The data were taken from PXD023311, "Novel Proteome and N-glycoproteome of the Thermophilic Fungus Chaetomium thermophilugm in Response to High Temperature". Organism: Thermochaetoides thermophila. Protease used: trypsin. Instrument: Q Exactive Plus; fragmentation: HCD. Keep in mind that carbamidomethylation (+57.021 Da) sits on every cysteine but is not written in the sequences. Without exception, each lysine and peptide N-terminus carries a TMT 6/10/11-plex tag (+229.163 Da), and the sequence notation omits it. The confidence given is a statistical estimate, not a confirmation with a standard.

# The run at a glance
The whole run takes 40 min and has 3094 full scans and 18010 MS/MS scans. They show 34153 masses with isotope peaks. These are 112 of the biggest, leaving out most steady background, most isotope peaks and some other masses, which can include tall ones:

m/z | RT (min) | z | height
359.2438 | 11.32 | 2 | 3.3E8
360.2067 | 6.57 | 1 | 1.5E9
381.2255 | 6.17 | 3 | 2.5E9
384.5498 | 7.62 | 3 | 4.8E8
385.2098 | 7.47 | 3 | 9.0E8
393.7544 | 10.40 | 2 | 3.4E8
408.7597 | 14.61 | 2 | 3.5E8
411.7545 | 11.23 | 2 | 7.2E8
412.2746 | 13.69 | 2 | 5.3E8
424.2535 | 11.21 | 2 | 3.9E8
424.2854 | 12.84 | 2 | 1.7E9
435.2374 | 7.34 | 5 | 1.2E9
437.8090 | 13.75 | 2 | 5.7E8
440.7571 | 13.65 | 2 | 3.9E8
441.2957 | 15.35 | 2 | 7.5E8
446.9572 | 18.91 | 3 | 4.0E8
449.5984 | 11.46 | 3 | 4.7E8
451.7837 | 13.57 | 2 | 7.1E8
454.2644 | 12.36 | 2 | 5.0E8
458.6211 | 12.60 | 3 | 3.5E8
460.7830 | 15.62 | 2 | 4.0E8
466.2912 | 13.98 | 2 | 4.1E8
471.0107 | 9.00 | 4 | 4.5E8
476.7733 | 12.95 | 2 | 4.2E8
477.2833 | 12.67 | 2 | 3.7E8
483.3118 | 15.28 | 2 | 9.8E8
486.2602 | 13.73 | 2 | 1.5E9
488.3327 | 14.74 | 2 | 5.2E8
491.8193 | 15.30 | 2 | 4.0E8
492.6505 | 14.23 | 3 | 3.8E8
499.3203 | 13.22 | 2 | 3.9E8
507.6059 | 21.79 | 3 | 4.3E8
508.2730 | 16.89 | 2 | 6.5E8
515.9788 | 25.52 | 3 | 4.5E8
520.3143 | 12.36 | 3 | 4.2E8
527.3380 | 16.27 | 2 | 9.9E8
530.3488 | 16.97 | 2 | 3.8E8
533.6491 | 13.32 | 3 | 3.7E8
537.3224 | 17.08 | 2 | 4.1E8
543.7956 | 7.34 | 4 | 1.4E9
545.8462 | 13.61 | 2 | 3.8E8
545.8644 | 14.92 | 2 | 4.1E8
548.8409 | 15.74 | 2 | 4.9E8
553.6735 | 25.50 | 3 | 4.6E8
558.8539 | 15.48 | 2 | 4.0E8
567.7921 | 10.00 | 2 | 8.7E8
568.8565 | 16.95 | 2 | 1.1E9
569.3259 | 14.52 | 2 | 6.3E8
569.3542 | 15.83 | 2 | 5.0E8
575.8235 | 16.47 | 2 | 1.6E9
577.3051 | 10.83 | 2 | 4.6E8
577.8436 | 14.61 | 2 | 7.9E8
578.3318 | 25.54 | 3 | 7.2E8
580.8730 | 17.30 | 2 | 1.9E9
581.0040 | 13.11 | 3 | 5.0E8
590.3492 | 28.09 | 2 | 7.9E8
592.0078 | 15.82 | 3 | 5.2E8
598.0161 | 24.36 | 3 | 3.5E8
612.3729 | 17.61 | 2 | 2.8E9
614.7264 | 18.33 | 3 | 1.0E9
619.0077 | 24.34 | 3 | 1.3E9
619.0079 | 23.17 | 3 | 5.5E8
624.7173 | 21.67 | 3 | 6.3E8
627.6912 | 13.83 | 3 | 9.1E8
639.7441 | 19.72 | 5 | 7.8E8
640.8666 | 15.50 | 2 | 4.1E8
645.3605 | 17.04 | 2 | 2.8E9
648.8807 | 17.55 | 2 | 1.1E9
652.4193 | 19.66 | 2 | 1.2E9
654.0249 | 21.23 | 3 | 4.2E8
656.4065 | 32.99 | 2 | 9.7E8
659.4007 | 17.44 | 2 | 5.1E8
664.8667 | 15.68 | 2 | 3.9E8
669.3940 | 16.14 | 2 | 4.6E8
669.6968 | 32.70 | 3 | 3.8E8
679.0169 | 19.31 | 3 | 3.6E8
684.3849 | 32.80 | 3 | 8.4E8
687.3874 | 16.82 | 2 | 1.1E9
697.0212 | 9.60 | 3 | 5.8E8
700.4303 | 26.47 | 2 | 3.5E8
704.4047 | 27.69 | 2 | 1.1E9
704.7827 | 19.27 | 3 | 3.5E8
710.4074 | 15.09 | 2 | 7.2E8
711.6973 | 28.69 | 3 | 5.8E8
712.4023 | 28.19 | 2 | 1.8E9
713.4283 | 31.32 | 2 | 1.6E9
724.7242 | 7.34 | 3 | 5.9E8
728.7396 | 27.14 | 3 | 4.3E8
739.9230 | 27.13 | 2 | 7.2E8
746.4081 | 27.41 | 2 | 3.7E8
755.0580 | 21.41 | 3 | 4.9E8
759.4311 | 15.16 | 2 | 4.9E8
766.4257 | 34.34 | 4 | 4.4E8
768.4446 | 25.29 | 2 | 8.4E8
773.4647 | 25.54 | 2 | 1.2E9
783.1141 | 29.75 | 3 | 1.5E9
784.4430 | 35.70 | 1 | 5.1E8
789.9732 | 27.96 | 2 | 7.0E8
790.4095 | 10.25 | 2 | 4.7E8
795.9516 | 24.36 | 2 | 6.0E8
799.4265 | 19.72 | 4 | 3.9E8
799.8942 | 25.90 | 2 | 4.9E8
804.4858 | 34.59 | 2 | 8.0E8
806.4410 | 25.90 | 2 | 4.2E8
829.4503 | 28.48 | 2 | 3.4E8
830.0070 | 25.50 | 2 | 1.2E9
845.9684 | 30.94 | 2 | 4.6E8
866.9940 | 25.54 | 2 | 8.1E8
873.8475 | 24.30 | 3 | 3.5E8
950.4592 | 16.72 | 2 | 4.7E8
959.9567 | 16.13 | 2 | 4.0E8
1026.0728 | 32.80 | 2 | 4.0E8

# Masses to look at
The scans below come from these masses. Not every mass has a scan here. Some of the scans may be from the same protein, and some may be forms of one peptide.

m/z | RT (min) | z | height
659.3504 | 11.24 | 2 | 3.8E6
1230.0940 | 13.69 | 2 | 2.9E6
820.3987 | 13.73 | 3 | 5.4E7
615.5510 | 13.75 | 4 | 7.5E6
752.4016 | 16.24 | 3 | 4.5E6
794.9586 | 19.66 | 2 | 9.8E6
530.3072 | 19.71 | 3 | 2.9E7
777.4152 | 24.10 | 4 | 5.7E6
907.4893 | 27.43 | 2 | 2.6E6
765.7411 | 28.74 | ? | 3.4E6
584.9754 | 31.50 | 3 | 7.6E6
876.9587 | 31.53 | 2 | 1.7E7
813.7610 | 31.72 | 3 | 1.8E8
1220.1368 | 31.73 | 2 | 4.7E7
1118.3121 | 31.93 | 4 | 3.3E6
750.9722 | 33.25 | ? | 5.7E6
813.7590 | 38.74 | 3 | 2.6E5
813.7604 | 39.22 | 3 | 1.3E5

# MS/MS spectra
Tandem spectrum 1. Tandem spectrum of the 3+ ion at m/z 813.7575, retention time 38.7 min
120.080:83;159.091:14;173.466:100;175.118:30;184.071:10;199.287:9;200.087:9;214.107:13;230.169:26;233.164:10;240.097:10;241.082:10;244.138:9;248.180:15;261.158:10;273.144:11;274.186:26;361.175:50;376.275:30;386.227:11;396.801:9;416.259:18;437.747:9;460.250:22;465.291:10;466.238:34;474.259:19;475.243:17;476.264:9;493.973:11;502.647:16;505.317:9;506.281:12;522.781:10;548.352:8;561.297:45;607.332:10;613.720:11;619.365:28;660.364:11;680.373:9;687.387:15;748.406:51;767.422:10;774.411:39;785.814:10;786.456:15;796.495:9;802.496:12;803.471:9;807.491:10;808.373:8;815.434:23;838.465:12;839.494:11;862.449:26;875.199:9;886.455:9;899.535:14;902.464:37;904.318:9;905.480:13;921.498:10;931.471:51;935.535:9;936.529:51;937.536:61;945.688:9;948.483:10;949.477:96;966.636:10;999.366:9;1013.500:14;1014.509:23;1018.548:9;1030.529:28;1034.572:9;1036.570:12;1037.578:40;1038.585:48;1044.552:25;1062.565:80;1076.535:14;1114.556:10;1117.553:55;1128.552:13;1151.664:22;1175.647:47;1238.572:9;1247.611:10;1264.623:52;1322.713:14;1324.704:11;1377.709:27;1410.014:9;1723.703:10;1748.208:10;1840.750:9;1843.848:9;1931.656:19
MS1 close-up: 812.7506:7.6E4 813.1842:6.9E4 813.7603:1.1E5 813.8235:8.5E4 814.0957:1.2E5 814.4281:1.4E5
Shortlist: {"EFLENSIIFSQQNVTGEVR": "99%"}
Source protein: Argininosuccinate synthase (CTHT_0016030, G0S254, Chaetomium thermophilum)
Explained peaks: [(175.118, "y1 +R"), (274.186, "y2 +V"), (460.250, "y4 +GE"), (561.297, "y5 +T"), (660.364, "y6 +V"), (774.411, "y7 +N"), (902.464, "y8 +Q"), (1030.529, "y9 +Q"), (1117.553, "y10 +S"), (1264.623, "y11 +F"), (1377.709, "y12 +I"), (506.281, "b2 +EF"), (619.365, "b3 +L"), (748.406, "b4 +E"), (862.449, "b5 +N"), (949.477, "b6 +S"), (1062.565, "b7 +I"), (1175.647, "b8 +I"), (1322.713, "b9 +F"), (1013.500, "y9-NH3"), (931.471, "b6-H2O"), (1044.552, "b7-H2O"), (1034.572, "a7"), (233.164, "internal FL-CO"), (261.158, "internal FL"), (120.080, "Imm-F"), (230.169, "cleaved tag")]

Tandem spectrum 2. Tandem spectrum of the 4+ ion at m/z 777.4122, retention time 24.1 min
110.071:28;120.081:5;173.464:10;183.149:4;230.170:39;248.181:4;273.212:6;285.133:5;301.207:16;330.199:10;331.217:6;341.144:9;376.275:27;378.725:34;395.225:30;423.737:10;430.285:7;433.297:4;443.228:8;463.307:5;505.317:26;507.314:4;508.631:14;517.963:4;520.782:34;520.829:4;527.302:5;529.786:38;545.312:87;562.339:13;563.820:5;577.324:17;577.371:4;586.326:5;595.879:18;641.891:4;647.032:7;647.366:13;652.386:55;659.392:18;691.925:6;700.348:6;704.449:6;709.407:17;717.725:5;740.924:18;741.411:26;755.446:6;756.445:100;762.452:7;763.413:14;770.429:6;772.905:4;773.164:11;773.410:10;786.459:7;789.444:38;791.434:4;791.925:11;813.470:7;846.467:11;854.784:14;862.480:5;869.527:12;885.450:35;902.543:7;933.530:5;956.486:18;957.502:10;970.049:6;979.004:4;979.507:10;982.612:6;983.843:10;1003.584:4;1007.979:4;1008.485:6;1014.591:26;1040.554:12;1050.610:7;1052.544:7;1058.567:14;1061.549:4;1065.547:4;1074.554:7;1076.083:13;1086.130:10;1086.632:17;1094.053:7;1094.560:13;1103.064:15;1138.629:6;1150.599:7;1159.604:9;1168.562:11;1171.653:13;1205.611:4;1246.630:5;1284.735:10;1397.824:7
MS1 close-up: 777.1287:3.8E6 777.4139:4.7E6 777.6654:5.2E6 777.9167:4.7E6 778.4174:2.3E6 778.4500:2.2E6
Shortlist: no peptide assigned

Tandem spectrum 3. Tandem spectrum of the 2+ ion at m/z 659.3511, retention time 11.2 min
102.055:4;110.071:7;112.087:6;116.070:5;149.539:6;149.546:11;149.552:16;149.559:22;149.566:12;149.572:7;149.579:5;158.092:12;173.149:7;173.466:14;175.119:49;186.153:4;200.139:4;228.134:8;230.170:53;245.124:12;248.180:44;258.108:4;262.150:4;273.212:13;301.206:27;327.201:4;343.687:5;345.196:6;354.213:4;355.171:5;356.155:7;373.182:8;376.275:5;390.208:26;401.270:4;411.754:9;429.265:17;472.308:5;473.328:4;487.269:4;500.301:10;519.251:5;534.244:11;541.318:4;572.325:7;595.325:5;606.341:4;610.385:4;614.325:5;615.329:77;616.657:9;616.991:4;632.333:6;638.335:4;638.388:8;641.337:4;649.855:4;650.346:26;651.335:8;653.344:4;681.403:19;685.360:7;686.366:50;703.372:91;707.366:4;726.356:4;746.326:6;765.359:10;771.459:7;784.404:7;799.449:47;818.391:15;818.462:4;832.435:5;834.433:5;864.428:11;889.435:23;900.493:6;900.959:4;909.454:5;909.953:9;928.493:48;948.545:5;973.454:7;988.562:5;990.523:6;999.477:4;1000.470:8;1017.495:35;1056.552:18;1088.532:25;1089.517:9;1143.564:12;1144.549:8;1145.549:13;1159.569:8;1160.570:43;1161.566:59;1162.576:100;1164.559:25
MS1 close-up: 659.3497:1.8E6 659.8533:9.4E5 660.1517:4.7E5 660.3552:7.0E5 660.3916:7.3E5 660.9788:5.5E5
Shortlist: {"AQADALEQSR": "99%"}
Source protein: tRNA-splicing endonuclease subunit sen54-like protein (CTHT_0005240, G0RY34, Chaetomium thermophilum)
Explained peaks: [(175.119, "y1 +R"), (262.150, "y2 +S"), (390.208, "y3 +Q"), (519.251, "y4 +E"), (632.333, "y5 +L"), (703.372, "y6 +A"), (818.391, "y7 +D"), (889.435, "y8 +A"), (1017.495, "y9 +Q"), (301.206, "b1 +A"), (429.265, "b2 +Q"), (500.301, "b3 +A"), (615.329, "b4 +D"), (686.366, "b5 +A"), (799.449, "b6 +L"), (928.493, "b7 +E"), (1056.552, "b8 +Q"), (158.092, "y1-NH3"), (245.124, "y2-NH3"), (373.182, "y3-NH3"), (614.325, "y5-H2O"), (685.360, "y6-H2O"), (999.477, "y9-H2O"), (1000.470, "y9-NH3"), (273.212, "a1"), (401.270, "a2"), (472.308, "a3"), (771.459, "a6"), (900.493, "a7"), (650.346, "p-H2O++"), (258.108, "internal EQ"), (102.055, "Imm-E"), (112.087, "Imm-R-NH3"), (230.170, "cleaved tag")]
Further peaks fit a co-eluting peptide: TGLHPGGVPVR (2+), giving y7 681.403, y8 818.462, b8 948.545, y10 988.562

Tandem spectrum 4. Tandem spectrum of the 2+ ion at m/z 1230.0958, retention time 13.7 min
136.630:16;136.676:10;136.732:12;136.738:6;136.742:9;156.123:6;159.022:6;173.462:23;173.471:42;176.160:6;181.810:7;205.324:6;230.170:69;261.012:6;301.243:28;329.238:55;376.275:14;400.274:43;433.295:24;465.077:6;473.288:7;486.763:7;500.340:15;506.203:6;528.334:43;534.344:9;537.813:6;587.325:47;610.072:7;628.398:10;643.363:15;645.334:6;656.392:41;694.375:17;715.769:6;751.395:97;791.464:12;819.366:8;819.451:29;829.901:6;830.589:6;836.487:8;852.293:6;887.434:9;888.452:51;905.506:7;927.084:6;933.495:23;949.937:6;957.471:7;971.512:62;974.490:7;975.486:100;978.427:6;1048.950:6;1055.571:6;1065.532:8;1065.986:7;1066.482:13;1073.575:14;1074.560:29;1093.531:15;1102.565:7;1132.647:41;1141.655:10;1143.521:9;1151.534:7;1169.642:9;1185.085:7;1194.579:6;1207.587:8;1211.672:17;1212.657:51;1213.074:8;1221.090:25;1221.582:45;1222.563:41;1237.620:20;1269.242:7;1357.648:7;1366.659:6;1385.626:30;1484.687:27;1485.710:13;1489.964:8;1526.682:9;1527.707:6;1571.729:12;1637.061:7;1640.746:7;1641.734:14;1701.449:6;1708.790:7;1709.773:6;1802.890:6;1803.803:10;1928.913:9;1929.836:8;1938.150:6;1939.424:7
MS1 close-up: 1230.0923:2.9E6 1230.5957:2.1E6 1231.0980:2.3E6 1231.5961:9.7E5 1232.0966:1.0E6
Shortlist: {"VAQQYNCEYVSHGCTGK": "99%"}
Source protein: Argininosuccinate synthase (CTHT_0016030, G0S254, Chaetomium thermophilum)
Explained peaks: [(376.275, "y1 +K"), (433.295, "y2 +G"), (534.344, "y3 +T"), (694.375, "y4 +C"), (751.395, "y5 +G"), (888.452, "y6 +H"), (975.486, "y7 +S"), (1074.560, "y8 +V"), (1237.620, "y9 +Y"), (1366.659, "y10 +E"), (1526.682, "y11 +C"), (1640.746, "y12 +N"), (1803.803, "y13 +Y"), (1065.986, "y16++ +AQQ"), (329.238, "b1 +V"), (400.274, "b2 +A"), (528.334, "b3 +Q"), (656.392, "b4 +Q"), (819.451, "b5 +Y"), (933.495, "b6 +N"), (1093.531, "b7 +C"), (1222.563, "b8 +E"), (1385.626, "b9 +Y"), (1484.687, "b10 +V"), (1571.729, "b11 +S"), (1708.790, "b12 +H"), (957.471, "y7-H2O"), (301.243, "a1"), (500.340, "a3"), (628.398, "a4"), (791.464, "a5"), (905.506, "a6"), (1065.532, "a7"), (1194.579, "a8"), (1221.090, "p-H2O++"), (1221.582, "p-NH3++"), (230.170, "cleaved tag"), (1066.482, "y16++ isotope")]

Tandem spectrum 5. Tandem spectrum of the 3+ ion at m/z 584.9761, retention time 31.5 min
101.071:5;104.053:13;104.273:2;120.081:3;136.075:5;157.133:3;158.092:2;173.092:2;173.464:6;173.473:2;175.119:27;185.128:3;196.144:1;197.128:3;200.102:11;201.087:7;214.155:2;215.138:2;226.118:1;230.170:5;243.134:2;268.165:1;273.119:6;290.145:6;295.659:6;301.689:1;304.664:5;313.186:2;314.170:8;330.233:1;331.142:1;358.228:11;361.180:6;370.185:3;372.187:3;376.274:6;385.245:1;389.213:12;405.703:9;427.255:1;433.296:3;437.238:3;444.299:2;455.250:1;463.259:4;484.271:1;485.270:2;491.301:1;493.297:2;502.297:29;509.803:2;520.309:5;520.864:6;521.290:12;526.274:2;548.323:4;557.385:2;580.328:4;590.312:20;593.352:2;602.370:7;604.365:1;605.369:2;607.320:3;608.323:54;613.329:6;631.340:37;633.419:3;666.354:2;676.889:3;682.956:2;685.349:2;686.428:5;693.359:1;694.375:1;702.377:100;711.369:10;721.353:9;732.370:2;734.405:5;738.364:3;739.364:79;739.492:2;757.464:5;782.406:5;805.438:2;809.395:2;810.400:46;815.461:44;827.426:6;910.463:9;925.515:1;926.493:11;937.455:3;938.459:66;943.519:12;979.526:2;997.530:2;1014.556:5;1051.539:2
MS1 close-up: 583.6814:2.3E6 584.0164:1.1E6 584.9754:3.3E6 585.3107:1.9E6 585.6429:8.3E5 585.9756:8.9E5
Shortlist: {"QYSMAQIAELVDR": "99%"}
Source protein: NADH dehydrogenase (Ubiquinone)-like protein (CTHT_0048740, G0SB35, Chaetomium thermophilum)
Explained peaks: [(175.119, "y1 +R"), (290.145, "y2 +D"), (389.213, "y3 +V"), (502.297, "y4 +L"), (631.340, "y5 +E"), (702.377, "y6 +A"), (815.461, "y7 +I"), (943.519, "y8 +Q"), (1014.556, "y9 +A"), (358.228, "b1 +Q"), (521.290, "b2 +Y"), (608.323, "b3 +S"), (739.364, "b4 +M"), (810.400, "b5 +A"), (938.459, "b6 +Q"), (1051.539, "b7 +I"), (158.092, "y1-NH3"), (273.119, "y2-NH3"), (372.187, "y3-NH3"), (485.270, "y4-NH3"), (613.329, "y5-H2O"), (685.349, "y6-NH3"), (925.515, "y8-H2O"), (926.493, "y8-NH3"), (463.259, "y8-H2O++"), (997.530, "y9-NH3"), (590.312, "b3-H2O"), (721.353, "b4-H2O"), (330.233, "a1"), (493.297, "a2"), (580.328, "a3"), (711.369, "a4"), (782.406, "a5"), (910.463, "a6"), (157.133, "internal IA-CO"), (173.092, "internal AE-CO"), (185.128, "internal IA"), (200.102, "internal AQ"), (201.087, "internal AE"), (215.138, "internal EL-CO"), (243.134, "internal EL"), (313.186, "internal AQI"), (314.170, "internal IAE"), (331.142, "internal MAQ"), (427.255, "internal IAEL"), (101.071, "Imm-Q"), (104.053, "Imm-M"), (136.075, "Imm-Y"), (230.170, "cleaved tag")]

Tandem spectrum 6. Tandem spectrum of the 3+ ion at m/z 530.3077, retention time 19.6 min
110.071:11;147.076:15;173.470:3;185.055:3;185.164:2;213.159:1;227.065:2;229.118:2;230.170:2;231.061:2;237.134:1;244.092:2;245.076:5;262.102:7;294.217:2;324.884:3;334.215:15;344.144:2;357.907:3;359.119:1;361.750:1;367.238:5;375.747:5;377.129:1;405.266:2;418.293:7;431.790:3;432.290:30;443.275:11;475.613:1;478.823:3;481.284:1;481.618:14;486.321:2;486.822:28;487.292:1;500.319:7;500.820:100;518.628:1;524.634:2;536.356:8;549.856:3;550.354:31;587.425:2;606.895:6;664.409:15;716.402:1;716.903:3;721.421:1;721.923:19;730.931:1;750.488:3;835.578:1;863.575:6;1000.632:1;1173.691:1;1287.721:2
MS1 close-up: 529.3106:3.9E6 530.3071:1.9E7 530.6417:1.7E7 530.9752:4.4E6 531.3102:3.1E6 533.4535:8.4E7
Shortlist: {"KYLHVLDDQ": "99%"}
Source protein: NADH dehydrogenase (Ubiquinone)-like protein (CTHT_0048740, G0SB35, Chaetomium thermophilum)
Explained peaks: [(147.076, "y1 +Q"), (262.102, "y2 +D"), (377.129, "y3 +D"), (587.425, "b1 +K"), (294.217, "b1++"), (750.488, "b2 +Y"), (375.747, "b2++"), (863.575, "b3 +L"), (432.290, "b3++"), (1000.632, "b4 +H"), (500.820, "b4++"), (550.354, "b5++ +V"), (606.895, "b6++ +L"), (664.409, "b7++ +D"), (721.923, "b8++ +D"), (244.092, "y2-H2O"), (245.076, "y2-NH3"), (359.119, "y3-H2O"), (367.238, "b2-NH3++"), (835.578, "a3"), (524.634, "p-NH3+++"), (185.164, "internal VL-CO"), (213.159, "internal VL"), (229.118, "internal LD"), (231.061, "internal DD"), (237.134, "internal HV"), (344.144, "internal LDD"), (110.071, "Imm-H"), (230.170, "cleaved tag")]

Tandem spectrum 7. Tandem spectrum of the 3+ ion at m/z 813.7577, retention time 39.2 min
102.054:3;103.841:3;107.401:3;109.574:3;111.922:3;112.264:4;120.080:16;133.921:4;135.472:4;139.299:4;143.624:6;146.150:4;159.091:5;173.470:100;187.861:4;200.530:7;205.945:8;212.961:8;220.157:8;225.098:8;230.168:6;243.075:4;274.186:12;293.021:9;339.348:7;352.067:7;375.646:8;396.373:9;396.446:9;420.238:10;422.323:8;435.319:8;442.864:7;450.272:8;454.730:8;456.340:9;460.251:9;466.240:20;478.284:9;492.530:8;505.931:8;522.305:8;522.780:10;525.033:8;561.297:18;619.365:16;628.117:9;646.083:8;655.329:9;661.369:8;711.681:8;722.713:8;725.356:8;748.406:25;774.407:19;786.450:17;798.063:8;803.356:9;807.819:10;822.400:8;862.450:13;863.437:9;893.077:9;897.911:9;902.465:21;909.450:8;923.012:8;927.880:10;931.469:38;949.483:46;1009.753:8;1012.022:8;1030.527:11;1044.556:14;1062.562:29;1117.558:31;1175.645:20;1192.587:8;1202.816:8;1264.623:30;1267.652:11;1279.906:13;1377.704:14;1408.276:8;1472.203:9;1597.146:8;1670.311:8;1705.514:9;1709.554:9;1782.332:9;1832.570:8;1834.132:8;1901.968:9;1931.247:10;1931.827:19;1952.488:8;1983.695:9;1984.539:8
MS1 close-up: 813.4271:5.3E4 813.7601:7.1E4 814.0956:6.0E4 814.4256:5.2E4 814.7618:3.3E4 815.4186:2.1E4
The same precursor as scan 1. Recurring here: scan 1's y4, y5, y7, y8, y9, y10, y11 and y12.
Shortlist: {"EFLENSIIFSQQNVTGEVR": "99%"}
Source protein: Argininosuccinate synthase (CTHT_0016030, G0S254, Chaetomium thermophilum)
Explained peaks: [(274.186, "y2 +VR"), (460.251, "y4 +GE"), (561.297, "y5 +T"), (774.407, "y7 +NV"), (902.465, "y8 +Q"), (1030.527, "y9 +Q"), (1117.558, "y10 +S"), (1264.623, "y11 +F"), (1377.704, "y12 +I"), (619.365, "b3 +EFL"), (748.406, "b4 +E"), (862.450, "b5 +N"), (949.483, "b6 +S"), (1062.562, "b7 +I"), (1175.645, "b8 +I"), (931.469, "b6-H2O"), (1044.556, "b7-H2O"), (478.284, "a2"), (102.054, "Imm-E"), (120.080, "Imm-F"), (230.168, "cleaved tag")]

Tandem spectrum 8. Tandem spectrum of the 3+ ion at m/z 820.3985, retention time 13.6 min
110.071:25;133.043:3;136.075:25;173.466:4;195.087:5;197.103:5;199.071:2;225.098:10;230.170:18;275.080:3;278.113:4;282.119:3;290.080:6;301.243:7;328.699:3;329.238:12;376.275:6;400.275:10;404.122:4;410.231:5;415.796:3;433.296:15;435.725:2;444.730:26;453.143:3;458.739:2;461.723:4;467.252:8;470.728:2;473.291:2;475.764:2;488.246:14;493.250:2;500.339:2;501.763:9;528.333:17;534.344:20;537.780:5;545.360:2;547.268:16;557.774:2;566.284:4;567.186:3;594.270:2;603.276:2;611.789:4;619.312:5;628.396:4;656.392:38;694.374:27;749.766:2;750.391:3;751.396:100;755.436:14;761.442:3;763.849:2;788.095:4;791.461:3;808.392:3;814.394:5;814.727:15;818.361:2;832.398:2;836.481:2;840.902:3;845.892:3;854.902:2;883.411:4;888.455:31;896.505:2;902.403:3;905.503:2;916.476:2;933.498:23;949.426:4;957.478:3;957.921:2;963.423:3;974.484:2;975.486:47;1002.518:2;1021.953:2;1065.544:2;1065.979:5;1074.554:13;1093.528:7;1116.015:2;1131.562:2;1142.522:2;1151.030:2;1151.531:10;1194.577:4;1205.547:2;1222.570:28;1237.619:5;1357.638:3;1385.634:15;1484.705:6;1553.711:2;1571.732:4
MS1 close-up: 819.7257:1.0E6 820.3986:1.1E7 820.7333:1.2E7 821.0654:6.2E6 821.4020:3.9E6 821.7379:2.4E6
Same neutral mass as scan 4, at another charge and at about the same time. Shared peaks include scan 4's y3, y4, y5, y6, y7, y8, y9 and y16++.
Shortlist: {"VAQQYNCEYVSHGCTGK": "99%"}
Source protein: Argininosuccinate synthase (CTHT_0016030, G0S254, Chaetomium thermophilum)
Explained peaks: [(376.275, "y1 +K"), (433.296, "y2 +G"), (534.344, "y3 +T"), (694.374, "y4 +C"), (751.396, "y5 +G"), (888.455, "y6 +H"), (444.730, "y6++"), (975.486, "y7 +S"), (488.246, "y7++"), (1074.554, "y8 +V"), (537.780, "y8++"), (1237.619, "y9 +Y"), (619.312, "y9++"), (763.849, "y11++ +CE"), (902.403, "y13++ +YN"), (1065.979, "y16++ +AQQ"), (329.238, "b1 +V"), (400.275, "b2 +A"), (528.333, "b3 +Q"), (656.392, "b4 +Q"), (933.498, "b6 +YN"), (1093.528, "b7 +C"), (1222.570, "b8 +E"), (1385.634, "b9 +Y"), (1484.705, "b10 +V"), (1571.732, "b11 +S"), (854.902, "b12++ +H"), (883.411, "b13++ +G"), (963.423, "b14++ +C"), (435.725, "y6-H2O++"), (957.478, "y7-H2O"), (957.921, "y14-NH3++"), (1021.953, "y15-NH3++"), (916.476, "b6-NH3"), (1205.547, "b8-NH3"), (1553.711, "b11-H2O"), (845.892, "b12-H2O++"), (301.243, "a1"), (500.339, "a3"), (628.396, "a4"), (905.503, "a6"), (1194.577, "a8"), (1357.638, "a9"), (814.394, "p-H2O+++"), (814.727, "p-NH3+++"), (195.087, "internal HG"), (197.103, "internal SH-CO"), (225.098, "internal SH"), (275.080, "internal NC"), (278.113, "internal YN"), (282.119, "internal SHG"), (290.080, "internal CE"), (404.122, "internal NCE"), (453.143, "internal CEY"), (567.186, "internal YNCE"), (110.071, "Imm-H"), (133.043, "Imm-C(cam)"), (136.075, "Imm-Y"), (230.170, "cleaved tag")]

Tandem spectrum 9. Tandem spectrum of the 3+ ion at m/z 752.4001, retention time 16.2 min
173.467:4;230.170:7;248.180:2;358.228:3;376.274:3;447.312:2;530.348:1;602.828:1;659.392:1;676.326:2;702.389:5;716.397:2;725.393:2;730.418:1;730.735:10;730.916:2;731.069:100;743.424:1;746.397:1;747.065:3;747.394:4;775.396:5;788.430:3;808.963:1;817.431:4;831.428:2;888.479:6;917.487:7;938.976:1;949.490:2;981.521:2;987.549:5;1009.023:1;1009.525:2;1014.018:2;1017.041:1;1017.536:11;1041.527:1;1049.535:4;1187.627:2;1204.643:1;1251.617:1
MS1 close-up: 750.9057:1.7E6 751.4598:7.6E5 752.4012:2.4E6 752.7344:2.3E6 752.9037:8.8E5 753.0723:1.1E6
Shortlist: {"QGCTVIVPYREEM(+15.99)AK": "99%"}
Source protein: NADH dehydrogenase (Ubiquinone)-like protein (CTHT_0048740, G0SB35, Chaetomium thermophilum)
Explained peaks: [(376.274, "y1 +K"), (447.312, "y2 +A"), (949.490, "y14++"), (358.228, "b1 +Q"), (676.326, "b4 +GCT"), (775.396, "b5 +V"), (888.479, "b6 +I"), (987.549, "b7 +V"), (702.389, "b10++ +PYR"), (831.428, "b12++ +EE"), (530.348, "y3-CH4SO"), (659.392, "y4-CH4SO"), (788.430, "y5-CH4SO"), (1204.643, "y8-CH4SO"), (1251.617, "y8-NH3"), (917.487, "y14-CH4SO++"), (731.069, "p-CH4SO+++"), (746.397, "p-H2O+++"), (230.170, "cleaved tag")]

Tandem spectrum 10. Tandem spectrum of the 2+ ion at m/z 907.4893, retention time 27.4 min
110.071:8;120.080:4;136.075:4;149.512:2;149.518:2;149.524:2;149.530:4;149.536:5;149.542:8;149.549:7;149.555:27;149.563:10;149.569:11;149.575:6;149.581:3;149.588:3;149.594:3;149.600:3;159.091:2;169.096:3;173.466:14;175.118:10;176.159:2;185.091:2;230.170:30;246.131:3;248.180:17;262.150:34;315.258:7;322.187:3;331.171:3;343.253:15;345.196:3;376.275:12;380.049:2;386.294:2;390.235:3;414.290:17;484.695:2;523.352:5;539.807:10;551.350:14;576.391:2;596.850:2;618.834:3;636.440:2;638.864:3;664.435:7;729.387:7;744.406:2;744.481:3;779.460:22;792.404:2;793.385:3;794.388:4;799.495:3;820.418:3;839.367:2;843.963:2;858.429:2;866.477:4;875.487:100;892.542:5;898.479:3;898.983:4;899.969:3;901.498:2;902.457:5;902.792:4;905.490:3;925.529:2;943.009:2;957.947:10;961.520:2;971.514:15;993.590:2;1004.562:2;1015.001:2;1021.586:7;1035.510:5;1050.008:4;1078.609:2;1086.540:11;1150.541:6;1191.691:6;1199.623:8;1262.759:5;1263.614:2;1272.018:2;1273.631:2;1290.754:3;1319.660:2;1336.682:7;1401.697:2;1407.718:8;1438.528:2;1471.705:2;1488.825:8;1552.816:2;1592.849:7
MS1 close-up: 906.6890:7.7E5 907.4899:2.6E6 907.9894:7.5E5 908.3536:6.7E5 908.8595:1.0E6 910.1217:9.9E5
Shortlist: {"LAHIDLEGLVM(+15.99)DSR": "99%"}
Source protein: Argininosuccinate synthase (CTHT_0016030, G0S254, Chaetomium thermophilum)
Explained peaks: [(175.118, "y1 +R"), (262.150, "y2 +S"), (793.385, "y7"), (1035.510, "y9 +LE"), (1150.541, "y10 +D"), (1263.614, "y11 +I"), (1471.705, "y13 +AH"), (343.253, "b1 +L"), (414.290, "b2 +A"), (551.350, "b3 +H"), (664.435, "b4 +I"), (779.460, "b5 +D"), (892.542, "b6 +L"), (1021.586, "b7 +E"), (1078.609, "b8 +G"), (539.807, "b8++"), (1191.691, "b9 +L"), (1290.754, "b10 +V"), (1552.816, "b12 +M(+15.99)D"), (729.387, "y7-CH4SO"), (858.429, "y8-CH4SO"), (971.514, "y9-CH4SO"), (1086.540, "y10-CH4SO"), (1199.623, "y11-CH4SO"), (1336.682, "y12-CH4SO"), (1407.718, "y13-CH4SO"), (1488.825, "b12-CH4SO"), (315.258, "a1"), (386.294, "a2"), (523.352, "a3"), (636.440, "a4"), (993.590, "a7"), (1262.759, "a10"), (875.487, "p-CH4SO++"), (898.479, "p-H2O++"), (322.187, "internal AHI"), (110.071, "Imm-H"), (230.170, "cleaved tag"), (898.983, "p-H2O++ isotope")]

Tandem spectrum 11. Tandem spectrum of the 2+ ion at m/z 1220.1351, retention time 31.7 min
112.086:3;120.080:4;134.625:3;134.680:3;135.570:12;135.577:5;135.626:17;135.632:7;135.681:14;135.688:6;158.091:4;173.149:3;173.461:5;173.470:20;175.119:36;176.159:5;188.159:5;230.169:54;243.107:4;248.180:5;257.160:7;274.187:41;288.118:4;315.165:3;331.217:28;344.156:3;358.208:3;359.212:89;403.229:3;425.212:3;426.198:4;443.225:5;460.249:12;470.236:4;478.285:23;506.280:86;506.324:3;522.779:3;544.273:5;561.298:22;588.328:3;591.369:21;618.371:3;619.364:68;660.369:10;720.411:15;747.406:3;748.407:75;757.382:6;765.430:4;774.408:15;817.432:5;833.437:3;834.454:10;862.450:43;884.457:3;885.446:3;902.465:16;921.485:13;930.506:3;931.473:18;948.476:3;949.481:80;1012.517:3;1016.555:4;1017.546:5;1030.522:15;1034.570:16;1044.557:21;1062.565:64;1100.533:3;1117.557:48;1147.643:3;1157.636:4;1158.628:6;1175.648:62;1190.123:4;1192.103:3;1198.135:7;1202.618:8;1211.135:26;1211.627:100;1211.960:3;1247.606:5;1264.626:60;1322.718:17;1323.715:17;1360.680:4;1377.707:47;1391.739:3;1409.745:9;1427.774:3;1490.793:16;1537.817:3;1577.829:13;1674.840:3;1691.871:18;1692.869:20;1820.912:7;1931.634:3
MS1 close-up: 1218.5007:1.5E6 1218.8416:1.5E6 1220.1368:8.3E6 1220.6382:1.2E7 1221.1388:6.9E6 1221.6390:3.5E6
The same neutral mass as scan 7, at another charge, but 8 min earlier. Recurring here: that scan's y4, y5, y7, y8, y9, y10, y11 and y12.
Shortlist: {"EFLENSIIFSQQNVTGEVR": "99%"}
Source protein: Argininosuccinate synthase (CTHT_0016030, G0S254, Chaetomium thermophilum)
Explained peaks: [(175.119, "y1 +R"), (274.187, "y2 +V"), (403.229, "y3 +E"), (460.249, "y4 +G"), (561.298, "y5 +T"), (660.369, "y6 +V"), (774.408, "y7 +N"), (902.465, "y8 +Q"), (1030.522, "y9 +Q"), (1117.557, "y10 +S"), (1264.626, "y11 +F"), (1377.707, "y12 +I"), (1490.793, "y13 +I"), (1577.829, "y14 +S"), (1691.871, "y15 +N"), (1820.912, "y16 +E"), (359.212, "b1 +E"), (506.280, "b2 +F"), (619.364, "b3 +L"), (748.407, "b4 +E"), (862.450, "b5 +N"), (949.481, "b6 +S"), (1062.565, "b7 +I"), (1175.648, "b8 +I"), (1322.718, "b9 +F"), (1409.745, "b10 +S"), (1537.817, "b11 +Q"), (158.091, "y1-NH3"), (257.160, "y2-NH3"), (443.225, "y4-NH3"), (544.273, "y5-NH3"), (757.382, "y7-NH3"), (884.457, "y8-H2O"), (885.446, "y8-NH3"), (1012.517, "y9-H2O"), (1100.533, "y10-NH3"), (1247.606, "y11-NH3"), (1360.680, "y12-NH3"), (1674.840, "y15-NH3"), (931.473, "b6-H2O"), (1044.557, "b7-H2O"), (1157.636, "b8-H2O"), (1158.628, "b8-NH3"), (1391.739, "b10-H2O"), (331.217, "a1"), (478.285, "a2"), (591.369, "a3"), (720.411, "a4"), (834.454, "a5"), (921.485, "a6"), (1034.570, "a7"), (1211.135, "p-H2O++"), (1211.627, "p-NH3++"), (243.107, "internal QN"), (288.118, "internal TGE"), (315.165, "internal NSI"), (344.156, "internal SQQ"), (470.236, "internal QQNV"), (112.086, "Imm-R-NH3"), (120.080, "Imm-F"), (230.169, "cleaved tag"), (1323.715, "b9 isotope"), (1692.869, "y15 isotope")]

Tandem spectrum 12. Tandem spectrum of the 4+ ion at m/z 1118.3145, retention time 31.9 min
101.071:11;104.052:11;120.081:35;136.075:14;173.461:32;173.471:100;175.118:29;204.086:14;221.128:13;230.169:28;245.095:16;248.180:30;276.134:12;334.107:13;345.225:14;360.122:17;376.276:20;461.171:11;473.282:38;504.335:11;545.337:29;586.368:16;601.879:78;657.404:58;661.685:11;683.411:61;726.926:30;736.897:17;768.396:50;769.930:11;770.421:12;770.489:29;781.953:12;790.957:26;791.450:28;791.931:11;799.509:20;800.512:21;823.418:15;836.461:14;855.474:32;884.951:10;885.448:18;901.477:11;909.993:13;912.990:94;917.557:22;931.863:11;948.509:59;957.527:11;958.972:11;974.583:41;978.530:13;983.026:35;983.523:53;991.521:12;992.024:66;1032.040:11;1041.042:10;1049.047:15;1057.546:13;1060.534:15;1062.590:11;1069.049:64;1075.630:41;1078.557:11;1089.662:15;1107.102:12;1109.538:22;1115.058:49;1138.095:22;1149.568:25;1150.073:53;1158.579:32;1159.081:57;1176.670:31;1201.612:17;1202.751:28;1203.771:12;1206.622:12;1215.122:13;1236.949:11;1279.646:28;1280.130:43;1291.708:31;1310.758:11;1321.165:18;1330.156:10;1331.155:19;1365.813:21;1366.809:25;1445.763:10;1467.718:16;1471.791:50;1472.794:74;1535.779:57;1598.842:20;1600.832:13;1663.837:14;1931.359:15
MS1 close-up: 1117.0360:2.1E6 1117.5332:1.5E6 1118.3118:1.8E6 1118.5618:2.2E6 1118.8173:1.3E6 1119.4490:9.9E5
Shortlist: {"KSNTSILYSQEDASMDSLETFQPM(+15.99)DTTGFIAIQGIR at M+1": "98%"}
Source protein: Argininosuccinate synthase (CTHT_0016030, G0S254, Chaetomium thermophilum)
Explained peaks: [(175.118, "y1 +R"), (345.225, "y3 +GI"), (473.282, "y4 +Q"), (586.368, "y5 +I"), (657.404, "y6 +A"), (770.489, "y7 +I"), (917.557, "y8 +F"), (974.583, "y9 +G"), (1075.630, "y10 +T"), (1176.670, "y11 +T"), (1291.708, "y12 +D"), (1535.779, "y14 +PM(+15.99)"), (768.396, "y14++"), (1663.837, "y15 +Q"), (1089.662, "b6"), (545.337, "b6++"), (1202.751, "b7 +L"), (601.879, "b7++"), (1365.813, "b8 +Y"), (683.411, "b8++"), (726.926, "b9++ +S"), (790.957, "b10++ +Q"), (855.474, "b11++ +E"), (912.990, "b12++ +D"), (948.509, "b13++ +A"), (992.024, "b14++ +S"), (1057.546, "b15++ +M"), (1115.058, "b16++ +D"), (1158.579, "b17++ +S"), (1215.122, "b18++ +L"), (1279.646, "b19++ +E"), (1330.156, "b20++ +T"), (1467.718, "b22++ +FQ"), (1471.791, "y14-CH4SO"), (823.418, "y15-H2O++"), (781.953, "b10-H2O++"), (983.026, "b14-H2O++"), (1149.568, "b17-H2O++"), (1321.165, "b20-H2O++"), (245.095, "internal PM(+15.99)"), (276.134, "internal FQ"), (334.107, "internal SMD"), (360.122, "internal PM(+15.99)D"), (461.171, "internal PM(+15.99)DT"), (101.071, "Imm-Q"), (104.052, "Imm-M"), (120.081, "Imm-F"), (136.075, "Imm-Y"), (230.169, "cleaved tag"), (983.523, "b14-H2O++ isotope"), (1150.073, "b17-H2O++ isotope"), (1159.081, "b17++ isotope"), (1366.809, "b8 isotope"), (1472.794, "y14-CH4SO isotope")]

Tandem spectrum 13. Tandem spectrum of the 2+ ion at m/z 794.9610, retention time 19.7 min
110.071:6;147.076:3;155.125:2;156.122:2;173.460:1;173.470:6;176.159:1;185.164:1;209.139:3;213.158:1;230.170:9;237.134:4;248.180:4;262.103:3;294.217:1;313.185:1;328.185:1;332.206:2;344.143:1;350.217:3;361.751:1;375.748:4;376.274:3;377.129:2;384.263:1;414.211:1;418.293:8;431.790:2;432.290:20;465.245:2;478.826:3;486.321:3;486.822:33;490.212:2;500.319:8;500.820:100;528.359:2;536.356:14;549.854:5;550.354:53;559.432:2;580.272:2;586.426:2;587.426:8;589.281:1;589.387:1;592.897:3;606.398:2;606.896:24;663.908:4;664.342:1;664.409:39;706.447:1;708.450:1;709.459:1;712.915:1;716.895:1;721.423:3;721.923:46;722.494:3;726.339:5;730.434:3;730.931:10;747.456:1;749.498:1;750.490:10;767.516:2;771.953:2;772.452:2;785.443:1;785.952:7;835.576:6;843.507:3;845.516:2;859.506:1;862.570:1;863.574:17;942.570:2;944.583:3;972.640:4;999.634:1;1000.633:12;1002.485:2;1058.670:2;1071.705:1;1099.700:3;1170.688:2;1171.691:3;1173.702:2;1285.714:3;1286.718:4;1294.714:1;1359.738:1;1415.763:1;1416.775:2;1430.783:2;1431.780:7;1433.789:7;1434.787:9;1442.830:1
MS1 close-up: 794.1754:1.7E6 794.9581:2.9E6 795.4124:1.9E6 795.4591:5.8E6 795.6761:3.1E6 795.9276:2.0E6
Same neutral mass as scan 6, in a different charge state and at about the same time. Recurring here: scan 6's b4++, b5++, b6++, b7++, b8++, y1, y2 and y3.
Shortlist: {"KYLHVLDDQ": "99%"}
Source protein: NADH dehydrogenase (Ubiquinone)-like protein (CTHT_0048740, G0SB35, Chaetomium thermophilum)
Explained peaks: [(147.076, "y1 +Q"), (262.103, "y2 +D"), (377.129, "y3 +D"), (490.212, "y4 +L"), (589.281, "y5 +V"), (726.339, "y6 +H"), (1002.485, "y8 +YL"), (587.426, "b1 +K"), (750.490, "b2 +Y"), (863.574, "b3 +L"), (1000.633, "b4 +H"), (500.820, "b4++"), (1099.700, "b5 +V"), (550.354, "b5++"), (606.896, "b6++ +L"), (664.409, "b7++ +D"), (1442.830, "b8 +D"), (721.923, "b8++"), (712.915, "b8-H2O++"), (559.432, "a1"), (722.494, "a2"), (835.576, "a3"), (972.640, "a4"), (1071.705, "a5"), (785.952, "p-H2O++"), (185.164, "internal VL-CO"), (209.139, "internal HV-CO"), (213.158, "internal VL"), (237.134, "internal HV"), (328.185, "internal VLD"), (344.143, "internal LDD"), (350.217, "internal LHV"), (414.211, "internal YLH"), (465.245, "internal HVLD"), (110.071, "Imm-H"), (230.170, "cleaved tag")]

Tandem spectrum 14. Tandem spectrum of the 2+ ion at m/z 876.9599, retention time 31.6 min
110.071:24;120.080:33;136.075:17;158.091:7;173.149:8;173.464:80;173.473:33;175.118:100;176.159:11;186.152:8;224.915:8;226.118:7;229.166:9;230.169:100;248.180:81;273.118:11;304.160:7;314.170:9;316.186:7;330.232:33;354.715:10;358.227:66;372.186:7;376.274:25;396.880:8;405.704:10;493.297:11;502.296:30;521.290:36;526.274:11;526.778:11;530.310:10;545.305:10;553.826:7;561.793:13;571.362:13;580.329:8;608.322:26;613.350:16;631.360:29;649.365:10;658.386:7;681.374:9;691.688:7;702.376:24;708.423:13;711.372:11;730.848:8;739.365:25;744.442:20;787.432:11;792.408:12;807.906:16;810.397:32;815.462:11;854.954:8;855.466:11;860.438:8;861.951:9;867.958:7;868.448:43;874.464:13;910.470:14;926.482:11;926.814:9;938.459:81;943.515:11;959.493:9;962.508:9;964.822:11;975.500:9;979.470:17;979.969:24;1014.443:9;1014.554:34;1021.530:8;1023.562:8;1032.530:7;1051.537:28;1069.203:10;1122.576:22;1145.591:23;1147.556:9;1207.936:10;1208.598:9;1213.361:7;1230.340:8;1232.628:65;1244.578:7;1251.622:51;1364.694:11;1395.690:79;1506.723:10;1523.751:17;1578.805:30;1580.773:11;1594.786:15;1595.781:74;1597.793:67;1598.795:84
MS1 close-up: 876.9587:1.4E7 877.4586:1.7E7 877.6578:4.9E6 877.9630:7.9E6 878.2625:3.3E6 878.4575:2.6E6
Same neutral mass as scan 5, in a different charge state and at about the same time. The peaks in common include scan 5's b6, b7, y1, y4, y6, y7, y8 and y9.
Shortlist: {"QYSMAQIAELVDR": "99%"}
Source protein: NADH dehydrogenase (Ubiquinone)-like protein (CTHT_0048740, G0SB35, Chaetomium thermophilum)
Explained peaks: [(175.118, "y1 +R"), (502.296, "y4 +LVD"), (702.376, "y6 +AE"), (815.462, "y7 +I"), (943.515, "y8 +Q"), (1014.554, "y9 +A"), (1145.591, "y10 +M"), (1232.628, "y11 +S"), (1395.690, "y12 +Y"), (358.227, "b1 +Q"), (521.290, "b2 +Y"), (608.322, "b3 +S"), (739.365, "b4 +M"), (810.397, "b5 +A"), (938.459, "b6 +Q"), (1051.537, "b7 +I"), (1122.576, "b8 +A"), (1251.622, "b9 +E"), (1364.694, "b10 +L"), (1578.805, "b12 +VD"), (158.091, "y1-NH3"), (273.118, "y2-NH3"), (372.186, "y3-NH3"), (926.482, "y8-NH3"), (330.232, "a1"), (493.297, "a2"), (580.329, "a3"), (711.372, "a4"), (867.958, "p-H2O++"), (868.448, "p-NH3++"), (314.170, "internal IAE"), (136.075, "Imm-Y"), (230.169, "cleaved tag")]

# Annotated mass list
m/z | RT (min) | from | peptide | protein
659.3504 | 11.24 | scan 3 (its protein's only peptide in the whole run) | AQADALEQSR | tRNA-splicing endonuclease subunit sen54-like protein (G0RY34) (rests on one peptide)
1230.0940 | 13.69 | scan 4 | VAQQYNCEYVSHGCTGK | Argininosuccinate synthase (G0S254)
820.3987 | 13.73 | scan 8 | VAQQYNCEYVSHGCTGK | Argininosuccinate synthase (G0S254)
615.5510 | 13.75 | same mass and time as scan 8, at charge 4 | VAQQYNCEYVSHGCTGK | Argininosuccinate synthase (G0S254)
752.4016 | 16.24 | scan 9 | QGCTVIVPYREEM(+15.99)AK | NADH dehydrogenase (Ubiquinone)-like protein (G0SB35)
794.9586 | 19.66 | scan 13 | KYLHVLDDQ | NADH dehydrogenase (Ubiquinone)-like protein (G0SB35)
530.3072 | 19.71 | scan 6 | KYLHVLDDQ | NADH dehydrogenase (Ubiquinone)-like protein (G0SB35)
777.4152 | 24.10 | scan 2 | unknown | -
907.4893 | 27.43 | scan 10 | LAHIDLEGLVM(+15.99)DSR | Argininosuccinate synthase (G0S254)
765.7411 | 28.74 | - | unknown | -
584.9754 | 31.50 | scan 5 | QYSMAQIAELVDR | NADH dehydrogenase (Ubiquinone)-like protein (G0SB35)
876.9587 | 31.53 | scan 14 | QYSMAQIAELVDR | NADH dehydrogenase (Ubiquinone)-like protein (G0SB35)
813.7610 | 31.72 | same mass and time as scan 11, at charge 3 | EFLENSIIFSQQNVTGEVR | Argininosuccinate synthase (G0S254)
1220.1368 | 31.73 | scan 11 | EFLENSIIFSQQNVTGEVR | Argininosuccinate synthase (G0S254)
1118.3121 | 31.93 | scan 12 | KSNTSILYSQEDASMDSLETFQPM(+15.99)DTTGFIAIQGIR at M+1 | Argininosuccinate synthase (G0S254)
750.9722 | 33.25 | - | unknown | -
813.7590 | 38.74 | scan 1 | EFLENSIIFSQQNVTGEVR | Argininosuccinate synthase (G0S254)
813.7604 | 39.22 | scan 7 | EFLENSIIFSQQNVTGEVR | Argininosuccinate synthase (G0S254)

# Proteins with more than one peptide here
- Scans 1, 4, 7, 8, 10, 11 and 12: 4 peptides of Argininosuccinate synthase (CTHT_0016030, G0S254, Chaetomium thermophilum). These scans cover residues 130-146, 315-328, 356-374 and 388-423 of its 981 residues.
- Scans 5, 6, 9, 13 and 14: 3 peptides of NADH dehydrogenase (Ubiquinone)-like protein (CTHT_0048740, G0SB35, Chaetomium thermophilum). These scans cover residues 73-87, 252-264 and 360-368 of its 368 residues.